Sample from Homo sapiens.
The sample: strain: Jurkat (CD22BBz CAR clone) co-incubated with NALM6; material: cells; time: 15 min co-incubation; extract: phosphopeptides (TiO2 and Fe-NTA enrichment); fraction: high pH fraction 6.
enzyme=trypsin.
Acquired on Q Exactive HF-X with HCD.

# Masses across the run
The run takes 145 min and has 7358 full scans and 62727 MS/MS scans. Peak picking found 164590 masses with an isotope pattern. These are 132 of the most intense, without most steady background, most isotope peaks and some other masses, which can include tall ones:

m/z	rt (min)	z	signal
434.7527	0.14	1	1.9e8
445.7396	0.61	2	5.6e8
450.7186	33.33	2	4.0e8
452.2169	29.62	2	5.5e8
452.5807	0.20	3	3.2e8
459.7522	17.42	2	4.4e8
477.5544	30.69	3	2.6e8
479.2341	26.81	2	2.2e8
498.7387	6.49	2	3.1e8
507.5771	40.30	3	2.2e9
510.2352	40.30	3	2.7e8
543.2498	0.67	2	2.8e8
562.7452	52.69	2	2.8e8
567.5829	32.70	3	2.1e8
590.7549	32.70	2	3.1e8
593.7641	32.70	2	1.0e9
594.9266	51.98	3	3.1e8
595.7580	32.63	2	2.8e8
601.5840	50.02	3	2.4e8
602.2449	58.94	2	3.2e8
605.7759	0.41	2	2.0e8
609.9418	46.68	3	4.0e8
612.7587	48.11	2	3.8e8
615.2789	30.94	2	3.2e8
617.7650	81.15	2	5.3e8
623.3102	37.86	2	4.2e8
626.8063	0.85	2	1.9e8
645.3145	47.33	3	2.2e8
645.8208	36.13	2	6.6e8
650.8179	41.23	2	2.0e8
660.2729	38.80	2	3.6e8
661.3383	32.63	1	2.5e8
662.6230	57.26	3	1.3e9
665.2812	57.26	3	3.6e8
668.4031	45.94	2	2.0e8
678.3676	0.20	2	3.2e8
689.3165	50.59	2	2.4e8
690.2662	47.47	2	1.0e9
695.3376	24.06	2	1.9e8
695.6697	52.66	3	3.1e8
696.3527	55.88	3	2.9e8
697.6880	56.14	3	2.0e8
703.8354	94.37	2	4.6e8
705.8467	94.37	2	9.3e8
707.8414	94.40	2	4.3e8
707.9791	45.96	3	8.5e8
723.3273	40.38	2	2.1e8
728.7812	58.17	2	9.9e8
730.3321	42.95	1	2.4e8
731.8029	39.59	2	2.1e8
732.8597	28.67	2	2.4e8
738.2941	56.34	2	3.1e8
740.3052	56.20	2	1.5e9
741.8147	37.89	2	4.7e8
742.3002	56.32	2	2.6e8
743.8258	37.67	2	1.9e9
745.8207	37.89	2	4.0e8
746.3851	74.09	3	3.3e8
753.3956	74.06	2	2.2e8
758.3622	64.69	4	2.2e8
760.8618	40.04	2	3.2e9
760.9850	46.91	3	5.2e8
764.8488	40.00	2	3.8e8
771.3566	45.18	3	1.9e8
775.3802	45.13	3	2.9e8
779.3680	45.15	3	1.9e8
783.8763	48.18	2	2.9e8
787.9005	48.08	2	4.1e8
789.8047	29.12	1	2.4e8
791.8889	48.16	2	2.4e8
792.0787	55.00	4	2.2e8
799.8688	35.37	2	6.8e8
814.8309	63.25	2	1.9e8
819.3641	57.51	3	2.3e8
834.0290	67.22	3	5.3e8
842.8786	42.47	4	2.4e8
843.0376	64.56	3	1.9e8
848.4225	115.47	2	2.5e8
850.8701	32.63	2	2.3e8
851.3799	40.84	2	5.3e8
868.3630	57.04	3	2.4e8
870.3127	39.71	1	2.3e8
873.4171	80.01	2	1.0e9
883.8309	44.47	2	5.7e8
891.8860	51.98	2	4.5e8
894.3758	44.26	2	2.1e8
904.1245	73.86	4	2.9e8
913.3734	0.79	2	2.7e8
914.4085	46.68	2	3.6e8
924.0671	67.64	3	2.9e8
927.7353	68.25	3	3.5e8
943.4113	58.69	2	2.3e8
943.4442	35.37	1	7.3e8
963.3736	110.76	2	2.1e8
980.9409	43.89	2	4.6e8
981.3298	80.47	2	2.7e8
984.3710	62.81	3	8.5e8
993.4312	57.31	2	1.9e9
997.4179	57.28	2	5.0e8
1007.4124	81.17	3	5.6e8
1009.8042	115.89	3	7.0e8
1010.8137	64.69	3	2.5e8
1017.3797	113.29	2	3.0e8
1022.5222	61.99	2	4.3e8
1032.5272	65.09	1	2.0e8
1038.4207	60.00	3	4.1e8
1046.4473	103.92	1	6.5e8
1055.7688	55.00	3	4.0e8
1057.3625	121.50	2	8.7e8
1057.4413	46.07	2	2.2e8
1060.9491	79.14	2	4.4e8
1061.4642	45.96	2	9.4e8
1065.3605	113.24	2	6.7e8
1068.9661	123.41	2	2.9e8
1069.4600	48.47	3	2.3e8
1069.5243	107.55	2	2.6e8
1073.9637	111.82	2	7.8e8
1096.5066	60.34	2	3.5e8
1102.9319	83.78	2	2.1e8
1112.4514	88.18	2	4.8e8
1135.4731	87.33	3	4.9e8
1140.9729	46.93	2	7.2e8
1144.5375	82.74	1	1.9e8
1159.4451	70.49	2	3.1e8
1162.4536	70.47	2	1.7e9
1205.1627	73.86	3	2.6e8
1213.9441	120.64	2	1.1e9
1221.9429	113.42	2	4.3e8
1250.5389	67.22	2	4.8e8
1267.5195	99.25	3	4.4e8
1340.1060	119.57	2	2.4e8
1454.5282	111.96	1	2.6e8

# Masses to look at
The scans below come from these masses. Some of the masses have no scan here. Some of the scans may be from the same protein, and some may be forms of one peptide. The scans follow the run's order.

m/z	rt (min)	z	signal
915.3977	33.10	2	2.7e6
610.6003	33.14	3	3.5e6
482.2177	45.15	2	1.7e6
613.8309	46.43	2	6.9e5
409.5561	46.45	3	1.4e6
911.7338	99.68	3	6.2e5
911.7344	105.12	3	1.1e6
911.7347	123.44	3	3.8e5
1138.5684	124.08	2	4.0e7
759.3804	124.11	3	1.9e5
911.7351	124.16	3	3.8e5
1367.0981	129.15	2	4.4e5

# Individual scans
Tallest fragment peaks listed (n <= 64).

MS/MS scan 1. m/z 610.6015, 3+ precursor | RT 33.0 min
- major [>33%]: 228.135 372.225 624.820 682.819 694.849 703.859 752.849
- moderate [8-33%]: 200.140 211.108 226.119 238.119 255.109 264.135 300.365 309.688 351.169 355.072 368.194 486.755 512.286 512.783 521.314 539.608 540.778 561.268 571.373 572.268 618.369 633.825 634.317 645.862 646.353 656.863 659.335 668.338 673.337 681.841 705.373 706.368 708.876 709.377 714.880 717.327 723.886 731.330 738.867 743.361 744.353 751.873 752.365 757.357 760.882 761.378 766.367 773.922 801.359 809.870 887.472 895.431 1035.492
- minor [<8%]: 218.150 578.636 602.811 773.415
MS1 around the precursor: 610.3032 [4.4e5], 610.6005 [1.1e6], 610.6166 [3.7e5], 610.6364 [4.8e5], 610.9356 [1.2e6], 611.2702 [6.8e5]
Peptide call: LNAS[Phospho]PAAREEATS[Phospho]PGAK (prob. 0.65) / LNAS[Phospho]PAAREEAT[Phospho]SPGAK (prob. 0.25)
Fragment assignments (first sequence): {"y4": 372.23, "b2": 228.14, "y15-H3PO4++": 752.85, "y13++": 682.82, "y13-H3PO4++": 633.83, "b2-NH3": 211.11, "y16-H3PO4++": 809.87, "a2": 200.14, "internal PGA": 226.12, "b4-H3PO4": 368.19, "y14-H3PO4++": 717.33, "y2": 218.15}

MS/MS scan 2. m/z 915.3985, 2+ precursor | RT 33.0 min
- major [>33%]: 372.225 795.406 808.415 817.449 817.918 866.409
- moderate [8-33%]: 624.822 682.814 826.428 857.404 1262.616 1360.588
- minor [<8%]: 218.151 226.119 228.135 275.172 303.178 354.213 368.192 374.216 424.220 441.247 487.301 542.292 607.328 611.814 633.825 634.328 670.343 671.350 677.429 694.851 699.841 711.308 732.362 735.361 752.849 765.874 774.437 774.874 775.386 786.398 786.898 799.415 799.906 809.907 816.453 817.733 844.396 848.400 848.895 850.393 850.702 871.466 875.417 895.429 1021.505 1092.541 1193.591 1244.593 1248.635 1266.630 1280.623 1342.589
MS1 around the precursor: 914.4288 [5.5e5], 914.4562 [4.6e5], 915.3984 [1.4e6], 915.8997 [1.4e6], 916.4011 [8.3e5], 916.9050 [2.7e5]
Peptide call: LNAS[Phospho]PAAREEATS[Phospho]PGAK (prob. 0.99)
Fragment assignments: {"precursor-H3PO4++": 866.41, "y4": 372.23, "y13++": 682.81, "b13-H3PO4": 1360.59, "y13-H3PO4++ M+1": 634.33, "y15-H3PO4++": 752.85, "y13-H3PO4++": 633.83, "b11-H3PO4": 1092.54, "b4-H3PO4": 368.19, "y2": 218.15, "b10-H3PO4": 1021.51, "b2": 228.14, "b12-H3PO4": 1193.59, "internal PGA": 226.12, "y5-H3PO4": 441.25, "y4-H2O": 354.21, "y3": 275.17, "y6-H3PO4": 542.29, "y7": 711.31}

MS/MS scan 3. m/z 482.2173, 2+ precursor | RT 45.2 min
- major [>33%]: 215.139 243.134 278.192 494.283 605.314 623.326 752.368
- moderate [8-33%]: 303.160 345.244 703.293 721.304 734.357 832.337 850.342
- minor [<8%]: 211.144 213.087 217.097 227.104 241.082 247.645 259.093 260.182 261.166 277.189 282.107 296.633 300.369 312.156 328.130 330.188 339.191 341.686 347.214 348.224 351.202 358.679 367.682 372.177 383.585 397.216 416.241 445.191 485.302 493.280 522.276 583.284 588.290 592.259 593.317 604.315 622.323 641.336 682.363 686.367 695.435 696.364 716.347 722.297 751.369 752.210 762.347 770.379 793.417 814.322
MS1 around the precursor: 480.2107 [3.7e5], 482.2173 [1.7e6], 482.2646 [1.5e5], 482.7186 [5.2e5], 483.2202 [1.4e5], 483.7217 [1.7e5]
Peptide call: LEEFS[Phospho]PR[Label:13C(6)] (prob. 0.99)
Fragment assignments: {"y5-H3PO4": 623.33, "a2": 215.14, "y2": 278.19, "y6-H3PO4": 752.37, "y4-H3PO4": 494.28, "b2": 243.13, "y5-H2O": 703.29, "y5": 721.30, "y6": 850.34, "y6-H2O": 832.34, "y3-H3PO4": 347.21, "y4": 592.26, "y3": 445.19, "y2-NH3": 261.17, "internal EE-H2O": 241.08, "y4++": 296.63, "b3": 372.18, "y4-H3PO4++": 247.65, "internal EE": 259.09, "y2-H2O": 260.18}

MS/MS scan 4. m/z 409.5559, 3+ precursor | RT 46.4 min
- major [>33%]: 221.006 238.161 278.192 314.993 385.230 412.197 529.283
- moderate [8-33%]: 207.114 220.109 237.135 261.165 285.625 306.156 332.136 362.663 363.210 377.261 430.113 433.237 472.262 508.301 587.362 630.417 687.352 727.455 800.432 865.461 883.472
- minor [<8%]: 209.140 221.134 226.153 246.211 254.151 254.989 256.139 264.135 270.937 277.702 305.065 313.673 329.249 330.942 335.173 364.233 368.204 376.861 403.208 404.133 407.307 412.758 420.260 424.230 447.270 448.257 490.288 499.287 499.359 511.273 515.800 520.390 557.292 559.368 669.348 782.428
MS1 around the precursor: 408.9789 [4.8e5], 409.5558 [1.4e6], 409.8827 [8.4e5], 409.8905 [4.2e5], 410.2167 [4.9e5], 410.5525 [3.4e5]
Peptide call: IK[Label:2H(4)]T[Phospho]LGTGSFGR[Label:13C(6)] (prob. 0.90) / IK[Label:2H(4)]TLGT[Phospho]GSFGR[Label:13C(6)] (prob. 0.10)
Fragment assignments (first sequence): {"y5": 529.28, "y3": 385.23, "y2": 238.16, "y4": 472.26, "y9-H3PO4": 883.47, "y10-H3PO4++": 508.30, "y8": 800.43, "y7": 687.35, "y2-NH3": 221.13, "y5-H2O": 511.27, "b2": 246.21, "y8-H2O": 782.43, "y7-H2O++": 335.17, "y3-NH3": 368.20, "y5-H2O++": 256.14, "y7-H2O": 669.35, "y10++": 557.29, "b5-H3PO4": 499.36, "b3-H3PO4": 329.25}

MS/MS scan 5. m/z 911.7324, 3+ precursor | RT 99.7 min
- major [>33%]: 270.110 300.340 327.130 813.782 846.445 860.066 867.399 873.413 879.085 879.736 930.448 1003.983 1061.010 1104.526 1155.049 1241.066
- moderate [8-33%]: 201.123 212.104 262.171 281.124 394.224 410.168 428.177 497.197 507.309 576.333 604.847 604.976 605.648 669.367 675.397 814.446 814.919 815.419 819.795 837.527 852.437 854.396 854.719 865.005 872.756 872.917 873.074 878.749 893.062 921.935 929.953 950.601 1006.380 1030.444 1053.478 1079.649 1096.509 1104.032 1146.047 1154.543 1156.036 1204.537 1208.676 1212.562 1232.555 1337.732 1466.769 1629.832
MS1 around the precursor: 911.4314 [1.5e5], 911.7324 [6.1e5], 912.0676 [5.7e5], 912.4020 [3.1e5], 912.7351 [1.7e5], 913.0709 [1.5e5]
Peptide call: GPGDTSNFDDYEEEEIR[Label:13C(6)]VS[Phospho]INEK[Label:2H(4)] (prob. 0.99)
Fragment assignments: {"precursor-H3PO4+++": 879.09, "y18-H3PO4++": 1104.53, "y19-H3PO4++": 1155.05, "y16-H3PO4++": 1003.98, "b4": 327.13, "y15-H3PO4++": 930.45, "y17-H3PO4++": 1061.01, "internal PGD": 270.11, "y21-H3PO4++": 1241.07, "y13-H3PO4++": 815.42, "b3": 212.10, "b5-H2O": 410.17, "y12-H3PO4": 1466.77, "b5": 428.18, "y3": 394.22, "y14++": 921.94, "y11-H3PO4": 1337.73, "b10": 1006.38, "y8-H3PO4": 950.60, "y7-H3PO4": 837.53, "y5-H3PO4": 576.33, "b6-H2O": 497.20, "y10-H3PO4": 1208.68, "y6-H3PO4": 675.40, "y4": 507.31, "y20-H3PO4++": 1212.56, "y9-H3PO4": 1079.65, "y13-H3PO4": 1629.83, "y11-H3PO4++": 669.37, "y2-H2O": 262.17, "y10-H3PO4++": 604.85, "b18++": 1030.44}

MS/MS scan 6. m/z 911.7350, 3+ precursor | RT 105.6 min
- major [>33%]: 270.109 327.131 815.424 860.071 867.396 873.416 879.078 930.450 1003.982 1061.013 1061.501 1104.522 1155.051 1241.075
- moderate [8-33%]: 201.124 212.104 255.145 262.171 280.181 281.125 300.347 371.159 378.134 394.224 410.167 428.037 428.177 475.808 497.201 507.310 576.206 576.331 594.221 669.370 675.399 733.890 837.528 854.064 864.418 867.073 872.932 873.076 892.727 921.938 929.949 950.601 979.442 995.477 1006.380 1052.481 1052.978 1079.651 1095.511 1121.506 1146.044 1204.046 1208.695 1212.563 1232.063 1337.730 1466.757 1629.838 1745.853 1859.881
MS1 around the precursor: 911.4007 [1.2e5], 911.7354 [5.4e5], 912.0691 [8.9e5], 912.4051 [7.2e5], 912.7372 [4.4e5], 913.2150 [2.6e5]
The same precursor as scan 5, but 6 min later. Shared peaks include that scan's b3, b4, b5, b10, y3, y4 and y14++.
Peptide call: GPGDTSNFDDYEEEEIR[Label:13C(6)]VS[Phospho]INEK[Label:2H(4)] (prob. 0.99)
Fragment assignments: {"y18-H3PO4++": 1104.52, "precursor-H3PO4+++": 879.08, "b4": 327.13, "y16-H3PO4++": 1003.98, "y19-H3PO4++": 1155.05, "y15-H3PO4++": 930.45, "y21-H3PO4++": 1241.08, "internal PGD": 270.11, "y17-H3PO4++": 1061.01, "y13-H3PO4++": 815.42, "b3": 212.10, "y3": 394.22, "b5": 428.18, "b5-H2O": 410.17, "y14-H3PO4++": 872.93, "y2-H2O": 262.17, "y12-H3PO4": 1466.76, "y7-H3PO4": 837.53, "y11-H3PO4": 1337.73, "y16++": 1052.98, "y5-H3PO4": 576.33, "b6-H2O": 497.20, "y20-H3PO4++": 1212.56, "y15++": 979.44, "y9-H3PO4": 1079.65, "y8-H3PO4": 950.60, "y12-H3PO4++": 733.89, "b10": 1006.38, "y19++": 1204.05, "y13++": 864.42, "y2": 280.18, "y4": 507.31, "y10-H3PO4": 1208.70, "y13-H3PO4": 1629.84, "y15-H3PO4": 1859.88, "y14++": 921.94, "y11-H3PO4++": 669.37, "y6-H3PO4": 675.40, "b20-H3PO4++": 1121.51, "y8-H3PO4++": 475.81, "internal FDD": 378.13, "internal PGDT": 371.16, "y22+++": 892.73}

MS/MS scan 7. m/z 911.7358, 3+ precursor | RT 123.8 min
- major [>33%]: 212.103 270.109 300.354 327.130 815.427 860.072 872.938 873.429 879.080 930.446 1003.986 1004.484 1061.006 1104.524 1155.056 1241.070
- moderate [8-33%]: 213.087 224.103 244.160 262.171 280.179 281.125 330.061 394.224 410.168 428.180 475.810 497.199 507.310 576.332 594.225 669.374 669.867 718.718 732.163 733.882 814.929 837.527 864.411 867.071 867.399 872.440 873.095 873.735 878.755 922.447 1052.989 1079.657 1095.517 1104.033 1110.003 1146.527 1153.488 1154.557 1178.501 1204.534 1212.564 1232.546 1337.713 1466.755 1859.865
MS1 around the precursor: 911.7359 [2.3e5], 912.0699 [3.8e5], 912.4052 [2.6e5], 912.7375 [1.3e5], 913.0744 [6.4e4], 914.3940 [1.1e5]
The same precursor as scan 6, but 18 min later. Shared peaks include that scan's b3, b4, b5, y2, y3, y4, y13++ and y16++.
Peptide call: GPGDTSNFDDYEEEEIR[Label:13C(6)]VS[Phospho]INEK[Label:2H(4)] (prob. 0.98)
Fragment assignments: {"b4": 327.13, "precursor-H3PO4+++": 879.08, "y18-H3PO4++": 1104.52, "y19-H3PO4++": 1155.06, "y15-H3PO4++": 930.45, "y16-H3PO4++ M+1": 1004.48, "y21-H3PO4++": 1241.07, "b3": 212.10, "internal PGD": 270.11, "y13-H3PO4++": 815.43, "y16-H3PO4++": 1003.99, "y14-H3PO4++": 872.94, "y17-H3PO4++": 1061.01, "b5": 428.18, "y9-H3PO4": 1079.66, "b5-H2O": 410.17, "y20-H3PO4++": 1212.56, "y3": 394.22, "y5-H3PO4": 576.33, "y15-H3PO4": 1859.87, "y4": 507.31, "y11-H3PO4": 1337.71, "y2-H2O": 262.17, "y7-H3PO4": 837.53, "y8-H3PO4++": 475.81, "y2": 280.18, "y13++": 864.41, "b21-H3PO4++": 1178.50, "y17++": 1110.00, "y11-H3PO4++": 669.37, "y16++": 1052.99, "y12-H3PO4": 1466.76, "y12-H3PO4++": 733.88, "b6-H2O": 497.20}

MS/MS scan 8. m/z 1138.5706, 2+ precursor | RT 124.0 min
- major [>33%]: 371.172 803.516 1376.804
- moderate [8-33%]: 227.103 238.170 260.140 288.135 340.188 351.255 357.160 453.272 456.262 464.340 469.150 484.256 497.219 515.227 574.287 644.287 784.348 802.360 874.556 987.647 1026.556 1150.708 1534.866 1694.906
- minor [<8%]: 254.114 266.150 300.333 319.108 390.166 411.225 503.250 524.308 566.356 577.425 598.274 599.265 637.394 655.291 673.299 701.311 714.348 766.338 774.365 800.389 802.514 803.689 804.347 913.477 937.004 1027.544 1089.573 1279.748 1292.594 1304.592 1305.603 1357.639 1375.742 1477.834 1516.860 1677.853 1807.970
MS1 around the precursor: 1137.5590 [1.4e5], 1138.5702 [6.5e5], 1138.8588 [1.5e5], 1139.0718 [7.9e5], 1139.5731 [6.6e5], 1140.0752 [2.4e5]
Peptide call: TWT[Phospho]LC[Carbamidomethyl]GTPEYLAPEIILSK[Label:2H(4)] (prob. 0.95) / T[Phospho]WTLC[Carbamidomethyl]GTPEYLAPEIILSK[Label:2H(4)] (prob. 0.05)
Fragment assignments (first sequence): {"y12": 1376.80, "y7": 803.52, "b3-H3PO4": 371.17, "y8": 874.56, "y14": 1534.87, "b4-H3PO4": 484.26, "b7-H3PO4": 802.36, "b2": 288.14, "y15": 1694.91, "y3": 351.26, "y4": 464.34, "y9": 987.65, "b3": 469.15, "internal PEI": 340.19, "y10": 1150.71, "b5-H3PO4": 644.29, "internal PEYLA": 574.29, "a2": 260.14, "internal PEII": 453.27, "y2": 238.17, "internal PE": 227.10, "y5": 577.43, "y13": 1477.83, "internal PEIIL": 566.36, "b6-H3PO4": 701.31, "internal C[Carbamidomethyl]GT": 319.11, "y15-NH3": 1677.85, "y14-H2O": 1516.86, "internal PEYL": 503.25, "internal PEY": 390.17, "y16": 1807.97, "y11": 1279.75, "b11-H3PO4 M+1": 1305.60, "internal LAPE": 411.23, "precursor-H3PO4++": 1089.57, "b11-H3PO4": 1304.59}

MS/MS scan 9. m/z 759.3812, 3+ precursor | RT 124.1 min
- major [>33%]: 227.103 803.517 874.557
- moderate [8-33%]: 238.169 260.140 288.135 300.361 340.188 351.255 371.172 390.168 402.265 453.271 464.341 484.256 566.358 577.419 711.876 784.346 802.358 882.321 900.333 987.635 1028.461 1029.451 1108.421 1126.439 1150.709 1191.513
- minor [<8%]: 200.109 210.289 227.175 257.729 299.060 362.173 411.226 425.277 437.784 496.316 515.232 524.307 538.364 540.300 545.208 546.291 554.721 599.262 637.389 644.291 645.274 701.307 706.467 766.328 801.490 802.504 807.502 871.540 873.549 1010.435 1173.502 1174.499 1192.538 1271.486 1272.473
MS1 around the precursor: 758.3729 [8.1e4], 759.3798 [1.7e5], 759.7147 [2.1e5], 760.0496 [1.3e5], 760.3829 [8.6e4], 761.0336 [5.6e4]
Same neutral mass as scan 8, at another charge and at about the same time. The peaks in common include that scan's y2, y3, y4, y5, y7, y8, y9 and y10.
Peptide call: TWT[Phospho]LC[Carbamidomethyl]GTPEYLAPEIILSK[Label:2H(4)] (prob. 0.80) / TWTLC[Carbamidomethyl]GT[Phospho]PEYLAPEIILSK[Label:2H(4)] (prob. 0.15) / T[Phospho]WTLC[Carbamidomethyl]GTPEYLAPEIILSK[Label:2H(4)] (prob. 0.05)
Fragment assignments (first sequence): {"y7": 803.52, "internal PE": 227.10, "y8": 874.56, "b7-H3PO4": 802.36, "internal PEI": 340.19, "internal PEII": 453.27, "y7++": 402.27, "b9-H3PO4": 1028.46, "y9": 987.64, "b9": 1126.44, "internal PEY": 390.17, "y3": 351.26, "y4": 464.34, "b10-H3PO4": 1191.51, "y10": 1150.71, "b7-H2O": 882.32, "internal PEIIL": 566.36, "b2": 288.14, "b3-H3PO4": 371.17, "b9-H2O": 1108.42, "b4-H3PO4": 484.26, "a2": 260.14, "y2": 238.17, "y5": 577.42, "b7": 900.33, "y6": 706.47, "b6-H3PO4": 701.31, "y8++": 437.78, "internal LAPE": 411.23, "b5-H3PO4": 644.29, "b10-H2O": 1271.49, "internal II": 227.18}

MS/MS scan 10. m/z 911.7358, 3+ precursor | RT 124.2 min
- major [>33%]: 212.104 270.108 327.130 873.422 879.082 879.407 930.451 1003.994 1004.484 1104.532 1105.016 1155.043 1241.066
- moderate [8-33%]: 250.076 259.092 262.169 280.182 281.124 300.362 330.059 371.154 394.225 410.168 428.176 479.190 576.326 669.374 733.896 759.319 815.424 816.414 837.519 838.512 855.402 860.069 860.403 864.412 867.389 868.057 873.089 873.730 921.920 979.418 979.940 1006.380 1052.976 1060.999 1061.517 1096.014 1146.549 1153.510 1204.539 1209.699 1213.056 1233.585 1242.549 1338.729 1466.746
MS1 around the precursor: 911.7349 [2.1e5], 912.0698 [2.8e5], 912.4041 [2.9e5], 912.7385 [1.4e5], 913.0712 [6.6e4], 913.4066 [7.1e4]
The same precursor as scan 7 and at about the same time. The peaks in common include that scan's b3, b4, b5, y2, y3, y13++ and y16++.
Peptide call: GPGDTSNFDDYEEEEIR[Label:13C(6)]VS[Phospho]INEK[Label:2H(4)] (prob. 0.95)
Fragment assignments: {"b4": 327.13, "y15-H3PO4++": 930.45, "y18-H3PO4++": 1104.53, "y19-H3PO4++": 1155.04, "y16-H3PO4++": 1003.99, "internal PGD": 270.11, "precursor-H3PO4+++": 879.08, "y21-H3PO4++": 1241.07, "b3": 212.10, "y3": 394.23, "y17-H3PO4++": 1061.00, "y16++": 1052.98, "y13-H3PO4++": 815.42, "b5": 428.18, "y7-H3PO4": 837.52, "b5-H2O": 410.17, "y13++": 864.41, "y2-H2O": 262.17, "y2": 280.18, "y11-H3PO4++": 669.37, "y14++": 921.92, "b10": 1006.38, "y5-H3PO4": 576.33, "y18++": 1153.51, "internal PGDT": 371.15, "y13-H2O++": 855.40, "y12-H3PO4++": 733.90, "internal EE": 259.09}

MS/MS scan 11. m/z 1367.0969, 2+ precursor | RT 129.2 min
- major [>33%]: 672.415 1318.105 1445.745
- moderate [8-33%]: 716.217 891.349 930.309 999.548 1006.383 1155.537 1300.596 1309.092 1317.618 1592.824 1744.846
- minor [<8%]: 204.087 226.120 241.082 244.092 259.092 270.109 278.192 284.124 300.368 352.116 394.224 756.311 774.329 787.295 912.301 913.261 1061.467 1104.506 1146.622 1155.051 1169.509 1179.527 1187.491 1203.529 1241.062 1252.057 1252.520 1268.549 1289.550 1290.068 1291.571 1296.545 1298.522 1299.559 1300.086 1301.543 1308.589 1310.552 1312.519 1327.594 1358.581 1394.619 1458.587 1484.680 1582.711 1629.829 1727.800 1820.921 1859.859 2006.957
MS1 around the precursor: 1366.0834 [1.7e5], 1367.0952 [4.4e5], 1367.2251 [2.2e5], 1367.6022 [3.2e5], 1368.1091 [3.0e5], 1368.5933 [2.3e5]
Peptide call: GPGDTSNFDDYEEEEIR[Label:13C(6)]VS[Phospho]INEK[Label:2H(4)] (prob. 0.90)
Fragment assignments: {"precursor-H3PO4++": 1318.11, "b9": 891.35, "b10": 1006.38, "y14-H3PO4": 1744.85, "y13-H3PO4": 1629.83, "y19-H3PO4++": 1155.05, "precursor-NH3++": 1358.58, "y13": 1727.80, "y16-H3PO4": 2006.96, "internal PGD": 270.11, "y21++": 1290.07, "y3": 394.22, "y15-H3PO4": 1859.86, "y21-H3PO4++": 1241.06, "y20-H2O++": 1252.52, "y18-H3PO4++": 1104.51}

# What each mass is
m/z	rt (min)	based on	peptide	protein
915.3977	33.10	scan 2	LNAS[Phospho]PAAREEATS[Phospho]PGAK	TCF20
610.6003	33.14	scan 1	LNAS[Phospho]PAAREEATS[Phospho]PGAK (site uncertain)	TCF20
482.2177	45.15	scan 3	LEEFS[Phospho]PR[Label:13C(6)]	TCF20 (or a close relative)
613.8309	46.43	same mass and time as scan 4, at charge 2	IK[Label:2H(4)]T[Phospho]LGTGSFGR[Label:13C(6)] (site uncertain)	PRKACA
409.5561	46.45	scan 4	IK[Label:2H(4)]T[Phospho]LGTGSFGR[Label:13C(6)] (site uncertain)	PRKACA
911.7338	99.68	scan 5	GPGDTSNFDDYEEEEIR[Label:13C(6)]VS[Phospho]INEK[Label:2H(4)]	PRKACA
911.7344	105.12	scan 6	GPGDTSNFDDYEEEEIR[Label:13C(6)]VS[Phospho]INEK[Label:2H(4)]	PRKACA
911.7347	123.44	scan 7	GPGDTSNFDDYEEEEIR[Label:13C(6)]VS[Phospho]INEK[Label:2H(4)]	PRKACA
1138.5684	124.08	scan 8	TWT[Phospho]LC[Carbamidomethyl]GTPEYLAPEIILSK[Label:2H(4)] (site uncertain)	PRKACA (or a close relative)
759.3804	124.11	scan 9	TWT[Phospho]LC[Carbamidomethyl]GTPEYLAPEIILSK[Label:2H(4)] (site uncertain)	PRKACA (or a close relative)
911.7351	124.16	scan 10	GPGDTSNFDDYEEEEIR[Label:13C(6)]VS[Phospho]INEK[Label:2H(4)]	PRKACA
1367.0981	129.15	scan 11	GPGDTSNFDDYEEEEIR[Label:13C(6)]VS[Phospho]INEK[Label:2H(4)]	PRKACA

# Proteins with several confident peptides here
- Scans 1, 2 and 3: 2 peptides of Transcription factor 20 (TCF20, Q9UGU0). These scans cover residues 27-33 and 571-587 of its 1960 residues. 1 of the peptides could also come from a close relative.
- Scans 4, 5, 6, 7, 8, 9, 10 and 11: 3 peptides of cAMP-dependent protein kinase catalytic subunit alpha (PRKACA, P17612). These scans cover residues 47-57, 196-214 and 321-343 of its 351 residues. 1 of the peptides could also come from a close relative.